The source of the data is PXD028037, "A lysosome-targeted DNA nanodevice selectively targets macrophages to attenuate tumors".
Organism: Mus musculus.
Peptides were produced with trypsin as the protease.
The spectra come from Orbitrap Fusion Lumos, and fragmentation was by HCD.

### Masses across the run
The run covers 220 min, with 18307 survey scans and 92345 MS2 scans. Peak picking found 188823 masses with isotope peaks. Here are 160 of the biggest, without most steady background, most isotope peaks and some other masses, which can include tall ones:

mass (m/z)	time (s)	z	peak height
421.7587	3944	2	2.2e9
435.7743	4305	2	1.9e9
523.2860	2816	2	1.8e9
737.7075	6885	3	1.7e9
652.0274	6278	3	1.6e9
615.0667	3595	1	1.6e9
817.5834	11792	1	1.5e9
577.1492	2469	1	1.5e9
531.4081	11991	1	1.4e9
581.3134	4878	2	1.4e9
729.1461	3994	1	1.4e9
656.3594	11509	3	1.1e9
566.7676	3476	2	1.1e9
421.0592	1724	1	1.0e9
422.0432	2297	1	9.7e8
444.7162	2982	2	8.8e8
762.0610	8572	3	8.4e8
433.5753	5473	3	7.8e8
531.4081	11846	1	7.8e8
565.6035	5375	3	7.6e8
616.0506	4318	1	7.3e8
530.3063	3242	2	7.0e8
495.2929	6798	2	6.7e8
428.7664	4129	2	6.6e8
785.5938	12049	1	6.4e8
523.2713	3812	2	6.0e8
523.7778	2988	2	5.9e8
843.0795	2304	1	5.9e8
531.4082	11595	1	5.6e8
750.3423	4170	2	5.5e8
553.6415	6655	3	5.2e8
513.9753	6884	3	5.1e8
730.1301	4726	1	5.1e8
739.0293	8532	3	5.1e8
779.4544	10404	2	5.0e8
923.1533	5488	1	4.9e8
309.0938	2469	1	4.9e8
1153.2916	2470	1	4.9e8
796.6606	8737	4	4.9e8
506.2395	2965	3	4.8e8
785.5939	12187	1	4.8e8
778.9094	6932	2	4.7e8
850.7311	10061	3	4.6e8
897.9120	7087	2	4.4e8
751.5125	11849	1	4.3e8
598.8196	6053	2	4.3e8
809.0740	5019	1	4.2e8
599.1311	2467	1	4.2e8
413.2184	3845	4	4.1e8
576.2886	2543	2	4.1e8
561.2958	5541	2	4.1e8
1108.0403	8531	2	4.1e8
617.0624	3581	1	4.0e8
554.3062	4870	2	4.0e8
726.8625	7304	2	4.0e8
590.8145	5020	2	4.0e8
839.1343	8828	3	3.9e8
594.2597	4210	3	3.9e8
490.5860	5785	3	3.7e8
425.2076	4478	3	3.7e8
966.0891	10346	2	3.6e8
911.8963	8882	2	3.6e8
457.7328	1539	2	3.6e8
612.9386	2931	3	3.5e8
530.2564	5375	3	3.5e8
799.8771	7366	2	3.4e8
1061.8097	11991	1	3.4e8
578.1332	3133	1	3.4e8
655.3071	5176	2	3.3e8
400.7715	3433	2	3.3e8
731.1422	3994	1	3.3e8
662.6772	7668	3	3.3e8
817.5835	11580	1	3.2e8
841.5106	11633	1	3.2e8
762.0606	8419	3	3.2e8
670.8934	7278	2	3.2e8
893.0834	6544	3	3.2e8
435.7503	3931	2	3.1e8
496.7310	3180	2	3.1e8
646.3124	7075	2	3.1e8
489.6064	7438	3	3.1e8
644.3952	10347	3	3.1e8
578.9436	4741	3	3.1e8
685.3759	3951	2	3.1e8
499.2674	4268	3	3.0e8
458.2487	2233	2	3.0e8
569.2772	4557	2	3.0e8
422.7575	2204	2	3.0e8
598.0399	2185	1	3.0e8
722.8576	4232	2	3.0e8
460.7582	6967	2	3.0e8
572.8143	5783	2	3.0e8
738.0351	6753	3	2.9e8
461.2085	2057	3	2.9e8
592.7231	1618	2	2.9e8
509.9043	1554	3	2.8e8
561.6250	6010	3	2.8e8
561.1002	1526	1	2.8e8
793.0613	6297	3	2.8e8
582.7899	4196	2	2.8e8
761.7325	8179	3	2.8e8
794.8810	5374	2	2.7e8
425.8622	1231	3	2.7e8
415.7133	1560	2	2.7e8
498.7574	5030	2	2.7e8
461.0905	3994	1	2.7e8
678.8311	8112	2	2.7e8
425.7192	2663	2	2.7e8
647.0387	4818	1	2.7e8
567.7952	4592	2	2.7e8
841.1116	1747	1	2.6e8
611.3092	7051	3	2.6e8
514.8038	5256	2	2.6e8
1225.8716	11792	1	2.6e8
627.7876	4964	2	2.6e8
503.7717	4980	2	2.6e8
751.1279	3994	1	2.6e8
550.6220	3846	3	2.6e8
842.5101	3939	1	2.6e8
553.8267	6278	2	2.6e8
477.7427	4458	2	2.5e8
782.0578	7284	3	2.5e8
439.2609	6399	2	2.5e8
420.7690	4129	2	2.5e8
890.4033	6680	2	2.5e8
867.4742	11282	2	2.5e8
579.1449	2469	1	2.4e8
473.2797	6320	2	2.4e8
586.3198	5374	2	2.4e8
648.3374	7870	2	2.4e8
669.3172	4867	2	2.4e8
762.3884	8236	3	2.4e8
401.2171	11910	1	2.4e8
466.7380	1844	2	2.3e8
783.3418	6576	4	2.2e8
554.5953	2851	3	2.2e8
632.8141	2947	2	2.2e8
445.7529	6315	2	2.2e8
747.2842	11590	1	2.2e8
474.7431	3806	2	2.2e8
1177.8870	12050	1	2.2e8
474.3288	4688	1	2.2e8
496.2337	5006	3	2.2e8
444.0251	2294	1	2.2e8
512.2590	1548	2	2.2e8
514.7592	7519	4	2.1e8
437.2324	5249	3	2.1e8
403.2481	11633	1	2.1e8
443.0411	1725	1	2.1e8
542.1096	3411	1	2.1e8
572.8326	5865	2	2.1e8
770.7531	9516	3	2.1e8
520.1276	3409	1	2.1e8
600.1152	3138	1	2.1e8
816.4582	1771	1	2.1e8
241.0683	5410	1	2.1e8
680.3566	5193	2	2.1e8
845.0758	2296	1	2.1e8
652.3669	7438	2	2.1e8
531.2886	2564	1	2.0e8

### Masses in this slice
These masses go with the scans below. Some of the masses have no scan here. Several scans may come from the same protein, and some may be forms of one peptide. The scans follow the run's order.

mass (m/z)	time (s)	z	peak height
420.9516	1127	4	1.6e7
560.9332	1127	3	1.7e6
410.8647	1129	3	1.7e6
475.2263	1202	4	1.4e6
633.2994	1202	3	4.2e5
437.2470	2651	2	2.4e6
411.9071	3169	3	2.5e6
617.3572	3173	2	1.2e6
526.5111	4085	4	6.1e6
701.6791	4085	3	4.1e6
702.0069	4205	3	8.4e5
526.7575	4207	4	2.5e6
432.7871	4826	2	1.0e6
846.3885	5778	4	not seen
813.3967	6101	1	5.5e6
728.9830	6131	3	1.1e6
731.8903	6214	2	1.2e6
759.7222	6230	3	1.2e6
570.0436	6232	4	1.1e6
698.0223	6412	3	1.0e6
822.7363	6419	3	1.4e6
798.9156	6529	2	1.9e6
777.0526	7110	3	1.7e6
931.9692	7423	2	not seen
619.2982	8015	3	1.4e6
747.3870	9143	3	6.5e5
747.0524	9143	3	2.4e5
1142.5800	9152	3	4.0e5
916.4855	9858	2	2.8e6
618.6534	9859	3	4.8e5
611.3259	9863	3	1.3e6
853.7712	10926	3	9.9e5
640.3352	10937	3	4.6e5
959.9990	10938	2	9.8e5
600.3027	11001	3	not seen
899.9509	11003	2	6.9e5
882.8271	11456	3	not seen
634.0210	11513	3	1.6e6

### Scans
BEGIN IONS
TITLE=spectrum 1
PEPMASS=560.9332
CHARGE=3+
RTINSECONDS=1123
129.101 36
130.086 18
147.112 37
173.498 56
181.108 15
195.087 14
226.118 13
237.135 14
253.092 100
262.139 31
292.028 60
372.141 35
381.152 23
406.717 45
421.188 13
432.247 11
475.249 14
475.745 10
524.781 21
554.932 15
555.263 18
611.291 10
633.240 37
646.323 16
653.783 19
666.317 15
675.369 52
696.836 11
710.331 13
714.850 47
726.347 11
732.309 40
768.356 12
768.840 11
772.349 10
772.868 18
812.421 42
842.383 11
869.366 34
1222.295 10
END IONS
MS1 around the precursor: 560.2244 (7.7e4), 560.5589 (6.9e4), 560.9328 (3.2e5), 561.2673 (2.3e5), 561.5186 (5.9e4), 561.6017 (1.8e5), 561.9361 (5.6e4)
Proposed peptide: HDHGADVHHGSVGLDK
Assignment confidence: almost certain, 99%
Peak annotations: 129.101 is y1-H2O, 130.086 is y1-NH3, 147.112 is y1, 195.087 is HG internal, 237.135 is VH internal, 253.092 is b2, 262.139 is y2, 372.141 is b3-H2O, 381.152 is DHGA internal, 406.717 is y8++, 432.247 is y4, 475.249 is y9++, 524.781 is y10++, 554.932 is prec-H2O+++, 555.263 is prec-NH3+++, 633.240 is b6, 646.323 is y13++, 653.783 is b13++, 675.369 is y7, 710.331 is b14++, 714.850 is y14++, 732.309 is b7, 812.421 is y8, 869.366 is b8

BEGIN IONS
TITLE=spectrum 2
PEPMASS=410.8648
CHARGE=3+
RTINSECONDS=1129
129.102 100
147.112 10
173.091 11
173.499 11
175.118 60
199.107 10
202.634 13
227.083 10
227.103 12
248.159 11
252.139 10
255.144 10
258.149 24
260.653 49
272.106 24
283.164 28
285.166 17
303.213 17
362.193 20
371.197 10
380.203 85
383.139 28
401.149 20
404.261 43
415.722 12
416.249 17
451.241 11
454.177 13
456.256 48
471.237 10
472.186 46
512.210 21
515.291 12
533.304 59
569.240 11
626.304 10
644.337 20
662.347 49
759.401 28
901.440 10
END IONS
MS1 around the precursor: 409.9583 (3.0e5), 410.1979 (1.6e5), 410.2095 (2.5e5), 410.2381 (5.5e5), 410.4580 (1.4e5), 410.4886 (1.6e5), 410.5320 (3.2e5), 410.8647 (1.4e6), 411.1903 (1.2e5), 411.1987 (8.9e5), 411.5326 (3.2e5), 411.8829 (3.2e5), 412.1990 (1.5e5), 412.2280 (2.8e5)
Proposed peptide: C[Pyro-carbamidomethyl]KEAPEETKR
Assignment confidence: more likely than not, 75%
Lower-ranked matches: anything else - less likely, 25%
Peak annotations: 175.118 is y1, 199.107 is PE-CO internal, 202.634 is y3++, 227.103 is PE internal, 258.149 is y4-H2O++, 272.106 is b2, 303.213 is y2, 371.197 is y6-H2O++, 380.203 is y6++, 383.139 is b3-H2O, 401.149 is b3, 404.261 is y3, 415.722 is y7++, 454.177 is b4-H2O, 471.237 is y8-H2O++, 472.186 is b4, 515.291 is y4-H2O, 533.304 is y4, 569.240 is b5, 644.337 is y5-H2O, 662.347 is y5, 759.401 is y6

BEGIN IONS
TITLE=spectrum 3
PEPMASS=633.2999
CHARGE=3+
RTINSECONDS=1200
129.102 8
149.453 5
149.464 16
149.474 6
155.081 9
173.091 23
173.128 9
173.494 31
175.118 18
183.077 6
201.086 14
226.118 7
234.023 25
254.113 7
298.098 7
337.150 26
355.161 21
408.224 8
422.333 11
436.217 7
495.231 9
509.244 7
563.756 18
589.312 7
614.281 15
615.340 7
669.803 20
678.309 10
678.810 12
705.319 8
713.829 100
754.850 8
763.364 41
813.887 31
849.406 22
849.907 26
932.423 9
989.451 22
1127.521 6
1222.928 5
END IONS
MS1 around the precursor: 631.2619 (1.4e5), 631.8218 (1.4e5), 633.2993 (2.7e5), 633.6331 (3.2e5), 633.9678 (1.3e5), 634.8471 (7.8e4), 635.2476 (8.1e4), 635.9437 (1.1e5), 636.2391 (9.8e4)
Proposed peptide: EAATVAQTHGPC[Carbamidomethyl]QEKDR
Assignment confidence: almost certain, 99%
Peak annotations: 155.081 is GP internal, 173.091 is a2, 175.118 is y1, 183.077 is b2-H2O, 201.086 is b2, 254.113 is b3-H2O, 355.161 is b4-H2O, 495.231 is y8++, 563.756 is y9++, 614.281 is y10++, 669.803 is y11-NH3++, 678.309 is y11++, 678.810 is y11++ isotope, 705.319 is y12-NH3++, 713.829 is y12++, 754.850 is y13-NH3++, 763.364 is y13++, 813.887 is y14++, 849.406 is y15++, 849.907 is y15++ isotope, 932.423 is y7, 989.451 is y8

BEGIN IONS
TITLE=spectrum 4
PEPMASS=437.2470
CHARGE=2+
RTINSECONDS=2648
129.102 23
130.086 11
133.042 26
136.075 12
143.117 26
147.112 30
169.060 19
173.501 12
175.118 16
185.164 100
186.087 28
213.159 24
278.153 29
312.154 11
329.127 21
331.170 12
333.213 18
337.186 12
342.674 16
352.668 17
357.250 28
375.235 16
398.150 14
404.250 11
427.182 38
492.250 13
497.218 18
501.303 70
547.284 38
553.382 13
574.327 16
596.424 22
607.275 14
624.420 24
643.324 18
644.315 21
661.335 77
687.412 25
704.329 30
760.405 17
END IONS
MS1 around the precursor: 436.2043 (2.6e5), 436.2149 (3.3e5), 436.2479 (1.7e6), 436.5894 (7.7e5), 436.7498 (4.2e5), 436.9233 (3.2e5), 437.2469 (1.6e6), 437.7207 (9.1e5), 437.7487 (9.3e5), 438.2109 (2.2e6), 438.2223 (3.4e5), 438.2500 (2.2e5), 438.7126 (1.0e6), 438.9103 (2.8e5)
Proposed peptide: LVC[Carbamidomethyl]PASVK
Assignment confidence: almost certain, 99%
Peak annotations: 129.102 is y1-H2O, 130.086 is y1-NH3, 133.042 is immonium C(cam), 147.112 is y1, 185.164 is a2, 213.159 is b2, 329.127 is C[Carbamidomethyl]PA internal, 331.170 is y6++, 333.213 is y3, 404.250 is y4, 501.303 is y5, 643.324 is y6-H2O, 644.315 is y6-NH3, 661.335 is y6, 760.405 is y7

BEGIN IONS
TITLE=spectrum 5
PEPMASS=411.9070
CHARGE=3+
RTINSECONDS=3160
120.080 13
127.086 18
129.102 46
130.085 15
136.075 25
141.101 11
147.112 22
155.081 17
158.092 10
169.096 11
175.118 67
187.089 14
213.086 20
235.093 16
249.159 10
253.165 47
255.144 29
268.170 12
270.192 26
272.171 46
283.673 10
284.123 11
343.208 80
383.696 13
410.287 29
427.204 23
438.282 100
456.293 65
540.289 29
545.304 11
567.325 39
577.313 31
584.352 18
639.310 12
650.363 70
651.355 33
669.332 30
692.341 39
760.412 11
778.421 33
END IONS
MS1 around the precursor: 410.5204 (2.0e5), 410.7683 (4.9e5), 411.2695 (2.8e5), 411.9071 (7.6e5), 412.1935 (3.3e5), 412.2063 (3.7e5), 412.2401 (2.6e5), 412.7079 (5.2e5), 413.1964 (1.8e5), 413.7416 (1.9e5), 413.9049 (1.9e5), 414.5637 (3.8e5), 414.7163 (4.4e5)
Proposed peptide: LRPAPDQLAPR
Assignment confidence: almost certain, 99%
Peak annotations: 127.086 is b2-NH3++, 141.101 is PA-CO internal, 158.092 is y1-NH3, 169.096 is PA internal, 175.118 is y1, 213.086 is PD internal, 253.165 is b2-NH3, 255.144 is y2-NH3, 268.170 is b5++, 270.192 is b2, 272.171 is y2, 284.123 is APD internal, 343.208 is y3, 410.287 is a4, 438.282 is b4, 456.293 is y4, 567.325 is y5-NH3, 584.352 is y5, 650.363 is b6, 760.412 is b7-H2O, 778.421 is b7

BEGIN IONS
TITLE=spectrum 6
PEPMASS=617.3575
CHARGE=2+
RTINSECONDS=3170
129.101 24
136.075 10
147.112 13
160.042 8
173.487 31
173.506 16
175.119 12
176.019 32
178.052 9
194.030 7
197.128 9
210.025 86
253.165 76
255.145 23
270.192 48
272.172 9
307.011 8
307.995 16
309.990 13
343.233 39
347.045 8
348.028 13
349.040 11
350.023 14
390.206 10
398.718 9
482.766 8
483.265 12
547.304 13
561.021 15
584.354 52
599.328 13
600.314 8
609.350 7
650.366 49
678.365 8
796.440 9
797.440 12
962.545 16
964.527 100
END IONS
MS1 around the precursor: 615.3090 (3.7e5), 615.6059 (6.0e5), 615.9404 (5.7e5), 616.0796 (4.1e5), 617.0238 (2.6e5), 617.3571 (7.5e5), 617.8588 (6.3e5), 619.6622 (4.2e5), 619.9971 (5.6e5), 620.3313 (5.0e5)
The same neutral mass as scan 5, in a different charge state and at about the same time. Shared peaks include scan 5's b2, b6, y1, y2 and y5.
Proposed peptide: LRPAPDQLAPR
Assignment confidence: almost certain, 99%
Peak annotations: 175.119 is y1, 253.165 is b2-NH3, 255.145 is y2-NH3, 270.192 is b2, 272.172 is y2, 390.206 is y7-NH3++, 398.718 is y7++, 482.766 is y9++, 584.354 is y5, 650.366 is b6, 796.440 is y7, 962.545 is b9, 964.527 is y9

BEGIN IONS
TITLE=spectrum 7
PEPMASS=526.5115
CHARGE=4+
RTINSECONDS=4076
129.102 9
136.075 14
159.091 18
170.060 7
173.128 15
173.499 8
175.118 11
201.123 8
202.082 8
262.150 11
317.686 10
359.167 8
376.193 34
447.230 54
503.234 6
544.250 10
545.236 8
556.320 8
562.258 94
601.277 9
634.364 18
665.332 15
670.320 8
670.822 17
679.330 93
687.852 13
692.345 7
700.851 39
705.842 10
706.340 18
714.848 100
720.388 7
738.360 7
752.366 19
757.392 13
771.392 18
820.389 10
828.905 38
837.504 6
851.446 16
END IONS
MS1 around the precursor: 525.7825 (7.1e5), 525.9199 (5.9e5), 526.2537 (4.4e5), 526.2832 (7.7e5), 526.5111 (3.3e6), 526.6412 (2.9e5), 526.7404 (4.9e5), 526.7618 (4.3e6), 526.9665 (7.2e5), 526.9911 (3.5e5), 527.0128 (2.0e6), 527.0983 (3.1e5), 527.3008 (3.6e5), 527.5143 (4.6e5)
Proposed peptide: WREEQTERLEALDANSR
Assignment confidence: almost certain, 99%
Peak annotations: 159.091 is immonium W, 175.118 is y1, 202.082 is NS internal, 262.150 is y2, 359.167 is y3-NH3, 376.193 is y3, 447.230 is y4, 544.250 is y5-H2O, 545.236 is y5-NH3, 562.258 is y5, 601.277 is b4, 670.320 is b10-H2O++, 670.822 is b10-NH3++, 679.330 is b10++, 687.852 is y12++, 705.842 is b11-H2O++, 706.340 is b11-NH3++, 714.848 is b11++, 771.392 is b12++, 820.389 is b13-NH3++, 828.905 is b13++

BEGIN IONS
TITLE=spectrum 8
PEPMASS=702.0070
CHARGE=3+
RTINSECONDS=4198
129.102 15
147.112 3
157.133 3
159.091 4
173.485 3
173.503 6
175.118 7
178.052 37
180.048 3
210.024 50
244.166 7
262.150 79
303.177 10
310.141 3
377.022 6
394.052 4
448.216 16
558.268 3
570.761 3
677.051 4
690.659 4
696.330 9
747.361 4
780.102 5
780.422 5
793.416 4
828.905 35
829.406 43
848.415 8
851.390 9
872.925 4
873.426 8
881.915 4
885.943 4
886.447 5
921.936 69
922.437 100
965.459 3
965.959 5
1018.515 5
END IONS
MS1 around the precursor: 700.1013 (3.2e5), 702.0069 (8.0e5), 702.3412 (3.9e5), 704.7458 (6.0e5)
Against scan 7, this peptide measures about 0.98 Da heavier. Recurring here: scan 7's b13++, y1 and y2. Shifted by that mass: that scan's y4 to 448.216.
Proposed peptide: WREEQTERLEALDAN[Deamidated]SR
Assignment confidence: highly likely, 85%
Lower-ranked matches: anything else - less likely, 15%
Peak annotations: 159.091 is immonium W, 175.118 is y1, 262.150 is y2, 448.216 is y4, 558.268 is b8++, 696.330 is prec-NH3+++, 747.361 is y7, 828.905 is b13++, 829.406 is b13++ isotope, 921.936 is b15++, 922.437 is b15++ isotope, 965.459 is b16++, 965.959 is b16++ isotope

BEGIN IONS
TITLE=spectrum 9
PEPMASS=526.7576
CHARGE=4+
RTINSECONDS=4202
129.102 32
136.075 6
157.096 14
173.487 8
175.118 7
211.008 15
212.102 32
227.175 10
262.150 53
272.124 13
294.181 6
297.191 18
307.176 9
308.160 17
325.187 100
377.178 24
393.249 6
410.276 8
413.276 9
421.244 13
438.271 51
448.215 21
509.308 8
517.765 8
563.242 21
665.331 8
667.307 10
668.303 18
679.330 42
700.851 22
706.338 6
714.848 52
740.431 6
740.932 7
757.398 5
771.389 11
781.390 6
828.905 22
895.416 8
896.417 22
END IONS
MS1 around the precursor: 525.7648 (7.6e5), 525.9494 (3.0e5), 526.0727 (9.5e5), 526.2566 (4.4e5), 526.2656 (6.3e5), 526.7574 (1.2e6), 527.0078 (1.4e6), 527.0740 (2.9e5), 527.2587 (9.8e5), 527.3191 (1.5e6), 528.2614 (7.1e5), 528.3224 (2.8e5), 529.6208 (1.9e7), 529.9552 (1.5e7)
The same neutral mass as scan 8, at another charge and at about the same time. Shared peaks include scan 8's b13++, y1, y2 and y4.
Proposed peptide: WREEQTERLEALDAN[Deamidated]SR
Assignment confidence: highly likely, 90%
Peak annotations: 175.118 is y1, 262.150 is y2, 377.178 is y3, 448.215 is y4, 563.242 is y5, 679.330 is b10++, 706.338 is b11-NH3++, 714.848 is b11++, 771.389 is b12++, 828.905 is b13++

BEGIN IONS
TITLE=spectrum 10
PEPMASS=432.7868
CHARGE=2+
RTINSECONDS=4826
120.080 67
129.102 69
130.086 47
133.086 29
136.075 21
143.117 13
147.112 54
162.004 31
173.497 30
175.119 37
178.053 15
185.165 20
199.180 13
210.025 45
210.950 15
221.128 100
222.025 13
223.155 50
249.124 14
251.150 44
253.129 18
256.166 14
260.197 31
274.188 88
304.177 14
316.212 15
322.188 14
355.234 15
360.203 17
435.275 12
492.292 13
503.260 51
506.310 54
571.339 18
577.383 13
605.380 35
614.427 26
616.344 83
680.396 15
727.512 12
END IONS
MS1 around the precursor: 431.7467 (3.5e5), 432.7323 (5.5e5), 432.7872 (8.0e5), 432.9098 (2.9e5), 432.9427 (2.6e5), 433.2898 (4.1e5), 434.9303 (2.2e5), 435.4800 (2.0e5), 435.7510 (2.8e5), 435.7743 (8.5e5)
Proposed peptide: HLALAVLK
Assignment confidence: almost certain, 99%
Peak annotations: 129.102 is y1-H2O, 130.086 is y1-NH3, 147.112 is y1, 223.155 is a2, 251.150 is b2, 256.166 is ALA internal, 260.197 is y2, 304.177 is b3-H2O, 322.188 is b3, 355.234 is ALAV internal, 435.275 is b4, 506.310 is b5, 577.383 is a6, 605.380 is b6, 614.427 is y6, 727.512 is y7

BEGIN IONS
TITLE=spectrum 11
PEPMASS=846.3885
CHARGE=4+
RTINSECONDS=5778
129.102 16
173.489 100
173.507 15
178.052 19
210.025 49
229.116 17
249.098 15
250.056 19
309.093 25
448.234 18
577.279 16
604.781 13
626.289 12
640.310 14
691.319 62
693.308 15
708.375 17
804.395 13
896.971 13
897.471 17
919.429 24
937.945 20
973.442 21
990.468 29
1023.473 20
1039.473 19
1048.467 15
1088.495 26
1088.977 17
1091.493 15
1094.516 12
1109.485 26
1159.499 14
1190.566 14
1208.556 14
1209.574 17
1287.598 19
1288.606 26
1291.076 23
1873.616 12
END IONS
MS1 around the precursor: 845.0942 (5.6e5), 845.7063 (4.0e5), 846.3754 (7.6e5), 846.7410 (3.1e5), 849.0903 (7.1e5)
Proposed peptide: EEQPPRDDAAVETAEEAKEPAEADINELC[Carbamidomethyl]R
Assignment confidence: highly likely, 90%
Peak annotations: 229.116 is VE internal, 448.234 is y3, 577.279 is y4, 604.781 is b11++, 626.289 is PRDDAA internal, 691.319 is y5, 919.429 is y7, 973.442 is y8-NH3, 990.468 is y8, 1023.473 is y18++, 1039.473 is b19-H2O++, 1048.467 is b19++, 1088.495 is b20-NH3++, 1109.485 is b10, 1208.556 is b11, 1287.598 is y11, 1288.606 is y11 isotope

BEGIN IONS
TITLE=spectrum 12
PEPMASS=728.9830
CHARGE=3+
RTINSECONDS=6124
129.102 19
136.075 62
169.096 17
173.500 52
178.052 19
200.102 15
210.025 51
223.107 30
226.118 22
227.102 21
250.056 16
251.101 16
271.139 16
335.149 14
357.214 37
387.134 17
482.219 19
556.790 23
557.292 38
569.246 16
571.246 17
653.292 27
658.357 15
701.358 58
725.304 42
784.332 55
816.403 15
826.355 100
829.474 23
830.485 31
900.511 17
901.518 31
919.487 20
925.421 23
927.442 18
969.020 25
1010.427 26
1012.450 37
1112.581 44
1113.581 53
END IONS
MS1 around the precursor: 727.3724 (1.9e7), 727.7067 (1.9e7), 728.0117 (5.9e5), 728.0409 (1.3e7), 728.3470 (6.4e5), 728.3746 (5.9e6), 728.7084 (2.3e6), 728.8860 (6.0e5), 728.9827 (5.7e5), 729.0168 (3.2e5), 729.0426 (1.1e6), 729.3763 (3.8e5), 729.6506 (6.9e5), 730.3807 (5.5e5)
Proposed peptide: ELHASDMPEYSVTNEFC[Carbamidomethyl]R
Assignment confidence: almost certain, 99%
Peak annotations: 136.075 is immonium Y, 226.118 is b4++, 335.149 is y2, 482.219 is y3, 653.292 is b6, 725.304 is y5, 784.332 is b7, 826.355 is y6, 925.421 is y7, 1010.427 is b9, 1012.450 is y8

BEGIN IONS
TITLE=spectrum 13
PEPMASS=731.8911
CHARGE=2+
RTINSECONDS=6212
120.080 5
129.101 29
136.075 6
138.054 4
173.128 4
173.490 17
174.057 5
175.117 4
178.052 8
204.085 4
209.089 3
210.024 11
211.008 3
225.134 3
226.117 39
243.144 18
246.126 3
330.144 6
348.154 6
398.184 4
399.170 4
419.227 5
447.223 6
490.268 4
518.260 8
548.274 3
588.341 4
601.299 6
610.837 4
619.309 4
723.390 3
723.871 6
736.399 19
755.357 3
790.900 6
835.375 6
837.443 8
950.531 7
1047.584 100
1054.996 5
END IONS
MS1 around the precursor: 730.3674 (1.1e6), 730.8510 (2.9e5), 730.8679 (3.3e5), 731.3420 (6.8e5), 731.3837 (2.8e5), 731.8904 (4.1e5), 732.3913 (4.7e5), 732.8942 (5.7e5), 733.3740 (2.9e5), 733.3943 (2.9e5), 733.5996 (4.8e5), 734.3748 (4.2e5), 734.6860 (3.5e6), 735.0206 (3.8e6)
Proposed peptide: [Acetyl]-MNKPLTPSTYIR
Assignment confidence: almost certain, 99%
Peak annotations: 136.075 is immonium Y, 174.057 is b1, 175.117 is y1, 243.144 is NK internal, 398.184 is b3-H2O, 399.170 is b3-NH3, 419.227 is y7++, 447.223 is b8-H2O++, 588.341 is y10++, 736.399 is y6, 837.443 is y7, 950.531 is y8, 1047.584 is y9

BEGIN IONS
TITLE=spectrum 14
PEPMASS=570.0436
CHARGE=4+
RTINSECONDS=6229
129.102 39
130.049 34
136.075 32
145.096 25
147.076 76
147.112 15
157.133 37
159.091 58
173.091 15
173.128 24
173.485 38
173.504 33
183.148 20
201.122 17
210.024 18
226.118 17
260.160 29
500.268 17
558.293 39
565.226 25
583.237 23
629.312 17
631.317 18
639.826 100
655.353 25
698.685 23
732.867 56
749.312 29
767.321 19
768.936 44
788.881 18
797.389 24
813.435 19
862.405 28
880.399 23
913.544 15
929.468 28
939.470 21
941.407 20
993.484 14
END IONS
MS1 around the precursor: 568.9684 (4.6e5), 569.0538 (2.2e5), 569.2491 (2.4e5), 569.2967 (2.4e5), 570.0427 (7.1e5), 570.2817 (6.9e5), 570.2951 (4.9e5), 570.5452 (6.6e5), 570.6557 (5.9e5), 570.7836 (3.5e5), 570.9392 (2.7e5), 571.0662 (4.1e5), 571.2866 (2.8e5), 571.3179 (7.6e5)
Proposed peptide: AIKELEEWYARQDEQLQK
Assignment confidence: highly likely, 90%
Peak annotations: 129.102 is y1-H2O, 136.075 is immonium Y, 147.112 is y1, 157.133 is a2, 159.091 is immonium W, 500.268 is b8++, 558.293 is y9++, 631.317 is y10-NH3++, 639.826 is y10++, 732.867 is y11++, 788.881 is y12-NH3++, 797.389 is y12++, 813.435 is b7, 993.484 is b16-NH3++

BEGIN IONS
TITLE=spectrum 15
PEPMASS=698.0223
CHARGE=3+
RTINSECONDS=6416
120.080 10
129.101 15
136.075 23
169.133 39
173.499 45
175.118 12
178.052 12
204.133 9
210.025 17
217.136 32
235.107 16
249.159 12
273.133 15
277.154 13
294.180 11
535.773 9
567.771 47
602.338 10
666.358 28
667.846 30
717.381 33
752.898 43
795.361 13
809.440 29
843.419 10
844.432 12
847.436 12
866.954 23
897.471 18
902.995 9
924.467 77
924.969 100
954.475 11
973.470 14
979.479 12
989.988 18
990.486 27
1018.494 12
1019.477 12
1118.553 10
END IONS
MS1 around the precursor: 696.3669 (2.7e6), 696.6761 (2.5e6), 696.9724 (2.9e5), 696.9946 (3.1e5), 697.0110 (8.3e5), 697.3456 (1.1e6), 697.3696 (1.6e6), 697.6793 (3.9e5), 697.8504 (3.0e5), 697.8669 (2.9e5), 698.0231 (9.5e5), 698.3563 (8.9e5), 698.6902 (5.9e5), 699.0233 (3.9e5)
Proposed peptide: LMDDLAVAQRPTDYGGLTR
Assignment confidence: almost certain, 99%
Peak annotations: 136.075 is immonium Y, 175.118 is y1, 217.136 is a2, 666.358 is y6, 667.846 is y12++, 717.381 is y13++, 752.898 is y14++, 809.440 is y15++, 866.954 is y16++, 924.467 is y17++, 924.969 is y17++ isotope, 979.479 is y9, 989.988 is y18++, 990.486 is y18++ isotope, 1118.553 is y10-NH3

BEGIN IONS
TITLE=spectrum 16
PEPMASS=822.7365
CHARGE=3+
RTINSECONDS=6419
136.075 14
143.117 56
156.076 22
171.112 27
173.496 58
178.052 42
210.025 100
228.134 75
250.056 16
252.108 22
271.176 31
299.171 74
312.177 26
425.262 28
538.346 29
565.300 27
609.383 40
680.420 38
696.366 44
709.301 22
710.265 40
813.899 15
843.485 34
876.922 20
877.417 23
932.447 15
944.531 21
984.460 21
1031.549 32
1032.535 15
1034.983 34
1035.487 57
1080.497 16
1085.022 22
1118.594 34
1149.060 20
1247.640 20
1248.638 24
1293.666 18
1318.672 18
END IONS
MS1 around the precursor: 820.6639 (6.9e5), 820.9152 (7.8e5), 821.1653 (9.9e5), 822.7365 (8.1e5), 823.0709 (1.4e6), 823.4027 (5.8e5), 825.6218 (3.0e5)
Proposed peptide: AVGAVTSQSTDMAESSTYAAIIRH
Assignment confidence: almost certain, 99%
Peak annotations: 136.075 is immonium Y, 143.117 is a2, 156.076 is y1, 171.112 is b2, 228.134 is b3, 271.176 is a4, 299.171 is b4, 312.177 is y2, 425.262 is y3, 538.346 is y4, 609.383 is y5, 680.420 is y6, 696.366 is b8-H2O, 843.485 is y7, 876.922 is y16++, 877.417 is y16++ isotope, 944.531 is y8, 984.460 is y18++, 1034.983 is y19++, 1035.487 is y19++ isotope, 1118.594 is y10, 1247.640 is y11, 1248.638 is y11 isotope, 1318.672 is y12

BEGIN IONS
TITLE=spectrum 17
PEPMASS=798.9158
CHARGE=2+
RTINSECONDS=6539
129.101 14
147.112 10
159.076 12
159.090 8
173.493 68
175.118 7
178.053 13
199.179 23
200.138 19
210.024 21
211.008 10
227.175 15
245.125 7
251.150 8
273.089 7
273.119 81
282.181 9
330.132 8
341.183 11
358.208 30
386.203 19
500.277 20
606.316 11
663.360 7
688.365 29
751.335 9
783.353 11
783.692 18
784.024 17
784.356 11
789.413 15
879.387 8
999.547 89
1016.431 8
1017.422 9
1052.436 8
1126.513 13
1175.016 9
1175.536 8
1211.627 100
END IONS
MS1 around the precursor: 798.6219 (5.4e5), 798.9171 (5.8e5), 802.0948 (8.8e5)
Proposed peptide: SANIPDPLTPSESIR
Assignment confidence: almost certain, 99%
Peak annotations: 159.076 is b2, 175.118 is y1, 245.125 is a3, 273.119 is b3, 358.208 is y3-NH3, 386.203 is b4, 500.277 is y9++, 606.316 is y11++, 688.365 is y6, 789.413 is y7, 999.547 is y9, 1211.627 is y11

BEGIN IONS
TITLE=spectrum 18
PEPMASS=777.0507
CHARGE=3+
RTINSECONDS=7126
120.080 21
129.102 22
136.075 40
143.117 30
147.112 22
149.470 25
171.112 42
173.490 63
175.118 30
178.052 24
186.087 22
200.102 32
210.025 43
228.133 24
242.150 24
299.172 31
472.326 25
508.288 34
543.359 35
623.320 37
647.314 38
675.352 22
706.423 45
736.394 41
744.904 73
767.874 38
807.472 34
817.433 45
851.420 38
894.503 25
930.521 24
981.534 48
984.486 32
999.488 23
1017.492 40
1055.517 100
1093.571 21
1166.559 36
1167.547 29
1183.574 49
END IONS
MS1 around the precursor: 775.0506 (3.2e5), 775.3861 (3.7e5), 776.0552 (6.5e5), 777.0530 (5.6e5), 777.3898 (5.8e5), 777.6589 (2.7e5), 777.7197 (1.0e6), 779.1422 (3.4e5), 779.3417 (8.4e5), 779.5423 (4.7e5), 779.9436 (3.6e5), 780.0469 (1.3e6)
Compared with scan 16, this peptide measures about 137.06 Da lighter. Shared peaks include scan 16's b2, b3 and b4. Shifted by that mass: scan 16's y2 to 175.118 (y1 here), y5 to 472.326 (y4 here), y6 to 543.359 (y5 here), y7 to 706.423 (y6 here), y8 to 807.472 (y7 here).
Proposed peptide: AVGAVTSQSTDMAESSTYAAIIR
Assignment confidence: almost certain, 99%
Peak annotations: 136.075 is immonium Y, 143.117 is a2, 171.112 is b2, 175.118 is y1, 228.133 is b3, 299.172 is b4, 472.326 is y4, 543.359 is y5, 706.423 is y6, 807.472 is y7, 894.503 is y8, 981.534 is y9, 1017.492 is b11
Probable co-eluting peptide: VAAQQGFDLDLGYR, charge 2, m/z 776.89; its peaks: 242.150 is b3, 508.288 is y4, 736.394 is y6, 851.420 is y7, 1055.517 is y9, 1183.574 is y10

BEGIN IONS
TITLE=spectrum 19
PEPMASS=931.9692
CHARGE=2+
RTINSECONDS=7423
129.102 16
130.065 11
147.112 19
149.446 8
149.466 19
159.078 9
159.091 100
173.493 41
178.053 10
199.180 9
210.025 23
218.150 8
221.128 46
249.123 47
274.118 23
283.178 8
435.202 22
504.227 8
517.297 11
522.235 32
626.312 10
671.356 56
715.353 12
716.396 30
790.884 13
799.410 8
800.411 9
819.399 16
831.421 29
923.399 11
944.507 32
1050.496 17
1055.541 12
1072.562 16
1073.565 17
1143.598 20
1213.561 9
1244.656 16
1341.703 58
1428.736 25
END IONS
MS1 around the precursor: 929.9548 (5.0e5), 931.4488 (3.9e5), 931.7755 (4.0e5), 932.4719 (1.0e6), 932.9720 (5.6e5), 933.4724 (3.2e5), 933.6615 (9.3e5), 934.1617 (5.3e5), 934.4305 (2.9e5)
Proposed peptide: TFWSPTAQLDAQQEIK
Assignment confidence: almost certain, 99%
Peak annotations: 129.102 is y1-H2O, 147.112 is y1, 159.091 is immonium W, 221.128 is a2, 249.123 is b2, 274.118 is WS internal, 435.202 is b3, 504.227 is b4-H2O, 517.297 is y4, 522.235 is b4, 626.312 is PTAQLD internal, 671.356 is y12++, 716.396 is y6, 831.421 is y7, 944.507 is y8, 1055.541 is y9-NH3, 1072.562 is y9, 1073.565 is y9 isotope, 1143.598 is y10, 1244.656 is y11, 1341.703 is y12, 1428.736 is y13

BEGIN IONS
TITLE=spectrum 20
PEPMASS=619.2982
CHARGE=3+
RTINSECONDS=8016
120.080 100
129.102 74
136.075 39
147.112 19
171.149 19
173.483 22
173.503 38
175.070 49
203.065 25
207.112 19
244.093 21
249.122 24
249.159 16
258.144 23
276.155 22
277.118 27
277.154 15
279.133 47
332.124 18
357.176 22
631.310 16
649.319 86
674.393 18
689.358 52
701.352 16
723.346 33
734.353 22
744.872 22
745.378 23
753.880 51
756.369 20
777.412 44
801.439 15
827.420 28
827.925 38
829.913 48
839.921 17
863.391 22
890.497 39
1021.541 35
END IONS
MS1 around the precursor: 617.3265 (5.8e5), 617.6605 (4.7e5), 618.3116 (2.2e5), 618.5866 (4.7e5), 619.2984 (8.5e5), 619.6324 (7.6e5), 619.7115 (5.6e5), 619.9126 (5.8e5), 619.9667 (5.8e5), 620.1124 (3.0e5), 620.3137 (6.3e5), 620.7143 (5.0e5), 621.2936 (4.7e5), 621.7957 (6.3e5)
Proposed peptide: DSFENELMIKPFEEK
Assignment confidence: almost certain, 99%
Peak annotations: 120.080 is immonium F, 129.102 is y1-H2O, 147.112 is y1, 175.070 is a2, 203.065 is b2, 244.093 is EN internal, 249.122 is FE-CO internal, 258.144 is y2-H2O, 276.155 is y2, 277.118 is FE internal, 332.124 is b3-H2O, 357.176 is NEL internal, 631.310 is y5-H2O, 649.319 is y5, 689.358 is y11++, 744.872 is y12-H2O++, 745.378 is y12-H2O++ isotope, 753.880 is y12++, 777.412 is y6, 827.420 is y13++, 827.925 is y13++ isotope, 890.497 is y7, 1021.541 is y8

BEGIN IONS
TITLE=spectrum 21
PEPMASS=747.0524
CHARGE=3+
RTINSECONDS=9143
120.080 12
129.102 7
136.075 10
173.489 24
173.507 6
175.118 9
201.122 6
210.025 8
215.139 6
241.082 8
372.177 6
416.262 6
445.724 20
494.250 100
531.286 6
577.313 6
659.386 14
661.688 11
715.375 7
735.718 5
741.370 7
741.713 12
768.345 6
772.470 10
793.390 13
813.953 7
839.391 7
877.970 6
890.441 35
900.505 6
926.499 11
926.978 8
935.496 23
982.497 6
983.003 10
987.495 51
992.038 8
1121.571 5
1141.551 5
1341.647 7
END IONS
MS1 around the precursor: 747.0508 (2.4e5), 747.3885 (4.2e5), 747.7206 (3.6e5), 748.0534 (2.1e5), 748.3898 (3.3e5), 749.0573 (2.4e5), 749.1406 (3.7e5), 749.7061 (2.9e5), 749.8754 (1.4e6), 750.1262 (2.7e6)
Proposed peptide: VGVYLFTASSGGLPPSEVTMAR
Assignment confidence: about even, 60%
Lower-ranked matches: anything else - about even, 40%
Peak annotations: 120.080 is immonium F, 129.102 is a2, 136.075 is immonium Y, 175.118 is y1, 201.122 is VT internal, 445.724 is y8++, 494.250 is y9++, 577.313 is y5, 793.390 is y7, 890.441 is y8, 987.495 is y9, 1121.571 is b12-H2O

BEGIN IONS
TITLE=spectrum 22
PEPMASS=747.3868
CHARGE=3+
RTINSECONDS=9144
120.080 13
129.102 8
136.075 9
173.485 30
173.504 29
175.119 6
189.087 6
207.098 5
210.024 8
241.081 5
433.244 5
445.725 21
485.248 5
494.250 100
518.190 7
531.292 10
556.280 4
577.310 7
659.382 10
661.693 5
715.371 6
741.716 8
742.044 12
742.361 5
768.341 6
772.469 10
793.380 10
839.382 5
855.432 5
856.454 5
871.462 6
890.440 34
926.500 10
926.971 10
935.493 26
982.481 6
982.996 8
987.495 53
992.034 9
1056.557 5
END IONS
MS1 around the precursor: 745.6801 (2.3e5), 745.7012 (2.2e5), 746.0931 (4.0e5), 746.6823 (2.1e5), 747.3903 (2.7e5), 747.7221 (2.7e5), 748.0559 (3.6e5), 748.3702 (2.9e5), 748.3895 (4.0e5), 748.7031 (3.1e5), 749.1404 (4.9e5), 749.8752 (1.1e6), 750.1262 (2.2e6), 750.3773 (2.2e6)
Proposed peptide: VGVYLFTASSGGLPPSEVTMAR with an M+1 precursor
Assignment confidence: about even, 60%
Lower-ranked matches: anything else - about even, 40%
Peak annotations: 120.080 is immonium F, 129.102 is a2, 136.075 is immonium Y, 175.119 is y1, 433.244 is GVYL internal, 445.725 is y8++, 485.248 is y9-H2O++, 494.250 is y9++, 577.310 is y5, 793.380 is y7, 890.440 is y8, 987.495 is y9

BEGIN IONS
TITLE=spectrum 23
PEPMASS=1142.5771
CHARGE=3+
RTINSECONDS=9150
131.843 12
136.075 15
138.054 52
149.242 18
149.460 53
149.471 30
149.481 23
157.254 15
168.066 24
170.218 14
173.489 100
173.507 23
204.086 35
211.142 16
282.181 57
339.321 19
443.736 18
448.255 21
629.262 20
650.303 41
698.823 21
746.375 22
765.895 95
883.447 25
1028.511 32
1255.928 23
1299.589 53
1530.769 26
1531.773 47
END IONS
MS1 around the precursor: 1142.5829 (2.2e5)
Proposed peptide: HDQIASQEYNIPIATTLPPNYLSIQDPTSAK
Assignment confidence: about even, 60%
Lower-ranked matches: anything else - about even, 40%
Peak annotations: 136.075 is immonium Y, 282.181 is PIA internal, 650.303 is b11++, 698.823 is b12++, 746.375 is y7, 765.895 is y14++, 1299.589 is b11, 1530.769 is y14, 1531.773 is y14 isotope

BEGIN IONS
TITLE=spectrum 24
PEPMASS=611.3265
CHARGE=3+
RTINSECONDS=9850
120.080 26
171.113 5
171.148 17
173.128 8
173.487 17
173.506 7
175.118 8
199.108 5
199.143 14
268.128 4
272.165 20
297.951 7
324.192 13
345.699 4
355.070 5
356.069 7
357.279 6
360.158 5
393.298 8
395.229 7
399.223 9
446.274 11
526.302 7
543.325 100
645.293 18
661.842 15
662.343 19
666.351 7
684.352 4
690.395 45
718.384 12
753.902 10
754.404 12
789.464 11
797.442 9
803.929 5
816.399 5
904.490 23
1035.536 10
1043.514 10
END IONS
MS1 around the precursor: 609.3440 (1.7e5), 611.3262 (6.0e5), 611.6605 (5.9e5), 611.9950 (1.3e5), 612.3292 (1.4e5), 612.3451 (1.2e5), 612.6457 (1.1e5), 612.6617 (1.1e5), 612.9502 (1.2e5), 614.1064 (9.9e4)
Proposed peptide: VVAEPTSLMDVFPTVAR
Assignment confidence: almost certain, 99%
Peak annotations: 120.080 is immonium F, 171.113 is VA internal, 171.148 is a2, 175.118 is y1, 199.108 is PT internal, 199.143 is b2, 272.165 is y5++, 345.699 is y6++, 360.158 is LMD internal, 395.229 is y7++, 399.223 is b4, 446.274 is y4, 526.302 is y5-NH3, 543.325 is y5, 645.293 is PTSLMD internal, 666.351 is b7-H2O, 684.352 is b7, 690.395 is y6, 789.464 is y7, 797.442 is b8, 904.490 is y8, 1035.536 is y9, 1043.514 is b10

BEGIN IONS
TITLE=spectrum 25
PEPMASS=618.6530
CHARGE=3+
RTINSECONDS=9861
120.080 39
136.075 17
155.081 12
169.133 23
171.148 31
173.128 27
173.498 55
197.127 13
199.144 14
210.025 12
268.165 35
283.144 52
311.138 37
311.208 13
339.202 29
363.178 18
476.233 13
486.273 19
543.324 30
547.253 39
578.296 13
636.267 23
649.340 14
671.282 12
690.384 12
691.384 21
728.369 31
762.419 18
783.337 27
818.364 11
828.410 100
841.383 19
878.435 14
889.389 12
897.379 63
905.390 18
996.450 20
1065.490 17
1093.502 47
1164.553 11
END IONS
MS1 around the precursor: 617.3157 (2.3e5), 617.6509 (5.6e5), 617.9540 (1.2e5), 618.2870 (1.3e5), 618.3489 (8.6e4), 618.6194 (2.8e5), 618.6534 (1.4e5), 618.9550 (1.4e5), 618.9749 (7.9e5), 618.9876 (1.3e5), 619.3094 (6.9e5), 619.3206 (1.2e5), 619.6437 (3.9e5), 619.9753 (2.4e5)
Proposed peptide: VVAEPTSLMDVFPTVAR and a sodium ion in place of a proton (+21.982 Da), position not fixed by the fragments
Assignment confidence: about even, 40%
Lower-ranked matches: anything else - about even, 60%
Peak annotations: 120.080 is immonium F, 171.148 is a2, 199.144 is b2, 543.324 is y5, 690.384 is y6, 728.369 is y13++, 828.410 is y15++, 1065.490 is b10, 1164.553 is b11

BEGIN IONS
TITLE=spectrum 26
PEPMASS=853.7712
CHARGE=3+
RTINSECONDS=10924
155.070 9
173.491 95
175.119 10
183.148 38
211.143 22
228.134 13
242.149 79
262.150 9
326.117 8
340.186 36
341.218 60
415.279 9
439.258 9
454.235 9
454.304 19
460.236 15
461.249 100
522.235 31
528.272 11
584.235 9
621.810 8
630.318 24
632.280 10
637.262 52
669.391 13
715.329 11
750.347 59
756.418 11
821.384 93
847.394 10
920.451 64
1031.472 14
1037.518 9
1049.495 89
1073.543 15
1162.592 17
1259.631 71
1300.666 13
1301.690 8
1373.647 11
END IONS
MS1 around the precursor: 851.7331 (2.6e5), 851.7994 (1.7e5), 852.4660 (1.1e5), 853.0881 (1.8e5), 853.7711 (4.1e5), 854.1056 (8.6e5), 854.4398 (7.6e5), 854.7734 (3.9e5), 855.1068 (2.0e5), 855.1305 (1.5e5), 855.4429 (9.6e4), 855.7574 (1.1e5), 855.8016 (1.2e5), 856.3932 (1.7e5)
Proposed peptide: IQVISQSSTELNPIEVAIDEMSR
Assignment confidence: almost certain, 99%
Peak annotations: 175.119 is y1, 183.148 is PI-CO internal, 211.143 is PI internal, 228.134 is QV internal, 242.149 is b2, 262.150 is y2, 340.186 is PIE internal, 341.218 is b3, 439.258 is PIEV internal, 454.304 is b4, 522.235 is y4, 621.810 is y11-NH3++, 630.318 is y11++, 637.262 is y5, 669.391 is b6, 750.347 is y6, 756.418 is b7, 821.384 is y7, 920.451 is y8, 1031.472 is y9-H2O, 1049.495 is y9, 1073.543 is b10, 1162.592 is y10, 1259.631 is y11, 1300.666 is b12

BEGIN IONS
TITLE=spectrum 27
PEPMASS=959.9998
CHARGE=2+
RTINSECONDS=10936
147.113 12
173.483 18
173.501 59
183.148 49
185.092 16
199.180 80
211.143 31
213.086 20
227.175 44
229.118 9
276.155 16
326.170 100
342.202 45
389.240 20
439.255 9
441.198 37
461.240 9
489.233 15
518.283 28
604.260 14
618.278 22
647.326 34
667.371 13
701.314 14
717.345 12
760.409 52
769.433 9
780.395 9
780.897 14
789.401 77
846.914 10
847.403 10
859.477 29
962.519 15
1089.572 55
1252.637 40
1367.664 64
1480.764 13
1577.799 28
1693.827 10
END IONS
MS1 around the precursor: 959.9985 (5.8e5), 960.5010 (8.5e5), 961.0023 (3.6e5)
Proposed peptide: LLDPLDYETVIEELEK
Assignment confidence: almost certain, 99%
Peak annotations: 147.113 is y1, 183.148 is PL-CO internal, 185.092 is DP-CO internal, 199.180 is a2, 211.143 is PL internal, 213.086 is DP internal, 227.175 is b2, 229.118 is LD internal, 276.155 is y2, 326.170 is LDP internal, 342.202 is b3, 389.240 is y3, 439.255 is b4, 441.198 is DPLD internal, 489.233 is PLDY internal, 518.283 is y4, 618.278 is PLDYE internal, 647.326 is y5, 667.371 is b6, 760.409 is y6, 780.395 is y13-H2O++, 780.897 is y13-NH3++, 789.401 is y13++, 846.914 is y14++, 859.477 is y7, 1089.572 is y9, 1252.637 is y10, 1367.664 is y11, 1577.799 is y13

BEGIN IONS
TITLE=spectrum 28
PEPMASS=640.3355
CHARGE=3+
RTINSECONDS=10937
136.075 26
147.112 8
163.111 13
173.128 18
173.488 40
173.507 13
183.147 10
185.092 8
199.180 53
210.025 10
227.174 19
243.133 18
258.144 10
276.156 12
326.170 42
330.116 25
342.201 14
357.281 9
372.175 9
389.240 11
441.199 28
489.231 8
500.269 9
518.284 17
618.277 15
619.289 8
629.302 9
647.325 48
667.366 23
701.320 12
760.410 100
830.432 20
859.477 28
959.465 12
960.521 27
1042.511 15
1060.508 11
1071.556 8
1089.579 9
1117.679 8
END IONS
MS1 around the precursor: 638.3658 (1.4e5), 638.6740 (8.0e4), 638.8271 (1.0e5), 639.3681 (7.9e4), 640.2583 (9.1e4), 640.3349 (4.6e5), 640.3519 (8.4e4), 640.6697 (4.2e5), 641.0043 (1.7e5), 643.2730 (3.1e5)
The same neutral mass as scan 27, in a different charge state and at about the same time. Recurring here: scan 27's y1, y2, y3, y4, y5, y6, y7 and y9.
Proposed peptide: LLDPLDYETVIEELEK
Assignment confidence: almost certain, 99%
Peak annotations: 136.075 is immonium Y, 147.112 is y1, 199.180 is a2, 227.174 is b2, 243.133 is IE internal, 258.144 is y2-H2O, 276.156 is y2, 326.170 is LDP internal, 342.201 is b3, 372.175 is IEE internal, 389.240 is y3, 441.199 is DPLD internal, 489.231 is PLDY internal, 500.269 is y4-H2O, 518.284 is y4, 618.277 is PLDYE internal, 629.302 is y5-H2O, 647.325 is y5, 667.366 is b6, 760.410 is y6, 830.432 is b7, 859.477 is y7, 959.465 is b8, 960.521 is y8, 1042.511 is b9-H2O, 1060.508 is b9, 1071.556 is y9-H2O, 1089.579 is y9

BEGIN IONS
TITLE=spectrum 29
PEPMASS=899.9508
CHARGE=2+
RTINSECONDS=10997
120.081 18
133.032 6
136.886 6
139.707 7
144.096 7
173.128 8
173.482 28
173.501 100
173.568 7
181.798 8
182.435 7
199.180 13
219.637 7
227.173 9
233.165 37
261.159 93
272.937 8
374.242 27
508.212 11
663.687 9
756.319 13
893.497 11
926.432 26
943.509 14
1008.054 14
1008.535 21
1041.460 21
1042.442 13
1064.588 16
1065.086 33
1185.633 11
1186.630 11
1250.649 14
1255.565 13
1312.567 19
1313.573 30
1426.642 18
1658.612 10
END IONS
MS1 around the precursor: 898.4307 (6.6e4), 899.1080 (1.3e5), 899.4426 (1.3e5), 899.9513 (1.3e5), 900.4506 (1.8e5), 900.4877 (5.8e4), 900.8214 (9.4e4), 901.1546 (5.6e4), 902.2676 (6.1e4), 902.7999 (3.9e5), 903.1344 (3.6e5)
Proposed peptide: FLILGDVDGLMDEFSK
Assignment confidence: highly likely, 90%
Peak annotations: 120.081 is immonium F, 233.165 is a2, 261.159 is b2, 374.242 is b3, 756.319 is y6, 926.432 is y8, 1041.460 is y9, 1255.565 is y11, 1312.567 is y12, 1313.573 is y12 isotope

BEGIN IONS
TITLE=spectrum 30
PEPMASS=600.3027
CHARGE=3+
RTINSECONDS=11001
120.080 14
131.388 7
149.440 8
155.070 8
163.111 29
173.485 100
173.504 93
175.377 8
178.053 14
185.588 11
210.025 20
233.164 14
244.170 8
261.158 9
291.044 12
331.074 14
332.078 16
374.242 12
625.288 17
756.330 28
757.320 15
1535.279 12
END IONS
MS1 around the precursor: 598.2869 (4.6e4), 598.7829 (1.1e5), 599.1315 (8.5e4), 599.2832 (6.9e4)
Same neutral mass as scan 29, in a different charge state and at about the same time. Recurring here: that scan's b2, b3 and y6.
Proposed peptide: FLILGDVDGLMDEFSK
Assignment confidence: highly likely, 90%
Peak annotations: 120.080 is immonium F, 233.164 is a2, 261.158 is b2, 374.242 is b3, 625.288 is y5, 756.330 is y6

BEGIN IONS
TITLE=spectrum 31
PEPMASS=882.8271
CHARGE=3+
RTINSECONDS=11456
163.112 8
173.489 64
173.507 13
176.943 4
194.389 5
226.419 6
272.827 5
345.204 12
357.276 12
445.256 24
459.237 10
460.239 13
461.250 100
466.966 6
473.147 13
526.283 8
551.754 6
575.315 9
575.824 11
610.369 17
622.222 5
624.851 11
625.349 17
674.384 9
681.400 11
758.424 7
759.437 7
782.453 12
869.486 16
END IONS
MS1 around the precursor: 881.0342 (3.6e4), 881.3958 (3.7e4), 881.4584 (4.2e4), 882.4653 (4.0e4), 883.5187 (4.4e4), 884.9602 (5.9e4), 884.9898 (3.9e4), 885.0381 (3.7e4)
Proposed peptide: DPLPGRSDVLVVVVSMLSTAPQPIR
Assignment confidence: highly likely, 90%
Peak annotations: 460.239 is b9-H2O++, 575.315 is b11++, 610.369 is y5, 624.851 is b12++, 625.349 is b12++ isotope, 674.384 is b13++, 681.400 is y6, 758.424 is b15-H2O++, 782.453 is y7, 869.486 is y8

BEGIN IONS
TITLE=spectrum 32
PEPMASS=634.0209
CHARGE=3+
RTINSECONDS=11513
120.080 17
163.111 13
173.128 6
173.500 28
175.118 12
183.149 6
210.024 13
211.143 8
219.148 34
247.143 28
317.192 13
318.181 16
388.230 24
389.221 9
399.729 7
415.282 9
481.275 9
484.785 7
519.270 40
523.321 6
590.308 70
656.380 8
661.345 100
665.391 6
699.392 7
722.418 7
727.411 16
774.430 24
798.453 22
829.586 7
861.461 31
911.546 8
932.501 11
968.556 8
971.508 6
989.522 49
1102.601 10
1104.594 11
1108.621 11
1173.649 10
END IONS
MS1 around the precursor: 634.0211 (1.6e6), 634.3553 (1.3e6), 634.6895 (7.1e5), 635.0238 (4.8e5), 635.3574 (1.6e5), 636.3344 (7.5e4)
Proposed peptide: VFAAGPLAALGASLAAMAAAR
Assignment confidence: almost certain, 99%
Peak annotations: 120.080 is immonium F, 175.118 is y1, 183.149 is PL-CO internal, 211.143 is PL internal, 219.148 is a2, 247.143 is b2, 317.192 is y3, 318.181 is b3, 388.230 is y4, 389.221 is b4, 519.270 is y5, 523.321 is PLAALG internal, 590.308 is y6, 656.380 is b7, 661.345 is y7, 727.411 is b8, 774.430 is y8, 798.453 is b9, 861.461 is y9, 911.546 is b10, 932.501 is y10, 968.556 is b11, 971.508 is y11-H2O, 989.522 is y11, 1102.601 is y12, 1108.621 is b13-H2O, 1173.649 is y13

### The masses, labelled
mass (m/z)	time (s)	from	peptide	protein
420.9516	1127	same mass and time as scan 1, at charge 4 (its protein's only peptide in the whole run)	HDHGADVHHGSVGLDK	Mcfd2 (rests on one peptide)
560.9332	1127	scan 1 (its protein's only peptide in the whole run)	HDHGADVHHGSVGLDK	Mcfd2 (rests on one peptide)
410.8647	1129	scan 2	C[Pyro-carbamidomethyl]KEAPEETKR (uncertain)	Dock10, if the peptide is right
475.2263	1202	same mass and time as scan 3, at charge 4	EAATVAQTHGPC[Carbamidomethyl]QEKDR	Irak4
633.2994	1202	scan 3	EAATVAQTHGPC[Carbamidomethyl]QEKDR	Irak4
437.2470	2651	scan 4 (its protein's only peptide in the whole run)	LVC[Carbamidomethyl]PASVK	Tmem26 (rests on one peptide)
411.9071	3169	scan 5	LRPAPDQLAPR	Sts
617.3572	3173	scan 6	LRPAPDQLAPR	Sts
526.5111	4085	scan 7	WREEQTERLEALDANSR	Clta
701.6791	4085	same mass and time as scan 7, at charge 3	WREEQTERLEALDANSR	Clta
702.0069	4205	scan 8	WREEQTERLEALDAN[Deamidated]SR	Clta
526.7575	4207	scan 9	WREEQTERLEALDAN[Deamidated]SR	Clta
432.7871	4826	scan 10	HLALAVLK	Dock10
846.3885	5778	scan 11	EEQPPRDDAAVETAEEAKEPAEADINELC[Carbamidomethyl]R	Bloc1s2
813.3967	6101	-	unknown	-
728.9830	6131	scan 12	ELHASDMPEYSVTNEFC[Carbamidomethyl]R	Dock10
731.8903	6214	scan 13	[Acetyl]-MNKPLTPSTYIR	Irak4
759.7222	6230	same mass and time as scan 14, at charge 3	AIKELEEWYARQDEQLQK	Clta
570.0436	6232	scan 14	AIKELEEWYARQDEQLQK	Clta
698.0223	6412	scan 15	LMDDLAVAQRPTDYGGLTR	Sts
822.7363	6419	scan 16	AVGAVTSQSTDMAESSTYAAIIRH	Lair1
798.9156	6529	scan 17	SANIPDPLTPSESIR	Dock10
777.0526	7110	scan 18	AVGAVTSQSTDMAESSTYAAIIR	Lair1
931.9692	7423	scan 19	TFWSPTAQLDAQQEIK	Wdr41
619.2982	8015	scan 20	DSFENELMIKPFEEK	Dock10
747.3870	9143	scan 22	VGVYLFTASSGGLPPSEVTMAR with an M+1 precursor (uncertain)	Sts, if the peptide is right
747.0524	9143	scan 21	VGVYLFTASSGGLPPSEVTMAR (uncertain)	Sts, if the peptide is right
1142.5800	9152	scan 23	HDQIASQEYNIPIATTLPPNYLSIQDPTSAK (uncertain)	Dock10, if the peptide is right
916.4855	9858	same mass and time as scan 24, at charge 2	VVAEPTSLMDVFPTVAR	Sts
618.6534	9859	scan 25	VVAEPTSLMDVFPTVAR + a sodium ion in place of a proton (+21.982 Da) (site open) (only a guess)	Sts, if the peptide is right
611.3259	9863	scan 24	VVAEPTSLMDVFPTVAR	Sts
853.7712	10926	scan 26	IQVISQSSTELNPIEVAIDEMSR	Dock10
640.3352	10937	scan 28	LLDPLDYETVIEELEK	Dock10
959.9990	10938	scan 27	LLDPLDYETVIEELEK	Dock10
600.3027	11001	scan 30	FLILGDVDGLMDEFSK	Nup107
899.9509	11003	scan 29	FLILGDVDGLMDEFSK	Nup107
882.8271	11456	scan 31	DPLPGRSDVLVVVVSMLSTAPQPIR	Gga1
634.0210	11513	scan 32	VFAAGPLAALGASLAAMAAAR	Sts

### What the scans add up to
- Scans 3 and 13: 2 peptides of Interleukin-1 receptor-associated kinase 4 (Irak4, Q8R4K2). These scans cover residues 1-12 and 116-132 of its 459 residues.
- Scans 5, 6, 15, 24 and 32: 4 peptides of Steryl-sulfatase (Sts, P50427). These scans cover residues 192-212, 252-270, 401-417 and 548-558 of its 624 residues. Scans 21, 22 and 25 may belong here too.
- Scans 7, 8, 9 and 14: 2 peptides of Clathrin light chain A (Clta, O08585). These scans cover residues 112-128 and 138-155 of its 235 residues.
- Scans 10, 12, 17, 20, 26, 27 and 28: 6 peptides of Dedicator of cytokinesis protein 10 (Dock10, Q8BZN6). These scans cover residues 47-62, 375-389, 1117-1149, 1173-1180 and 2016-2038 of its 2187 residues. Scans 2 and 23 may belong here too.
- Scans 16 and 18: 2 peptides of Leukocyte-associated immunoglobulin-like receptor 1 (Lair1, Q8BG84). These scans cover residues 240-263 of its 263 residues.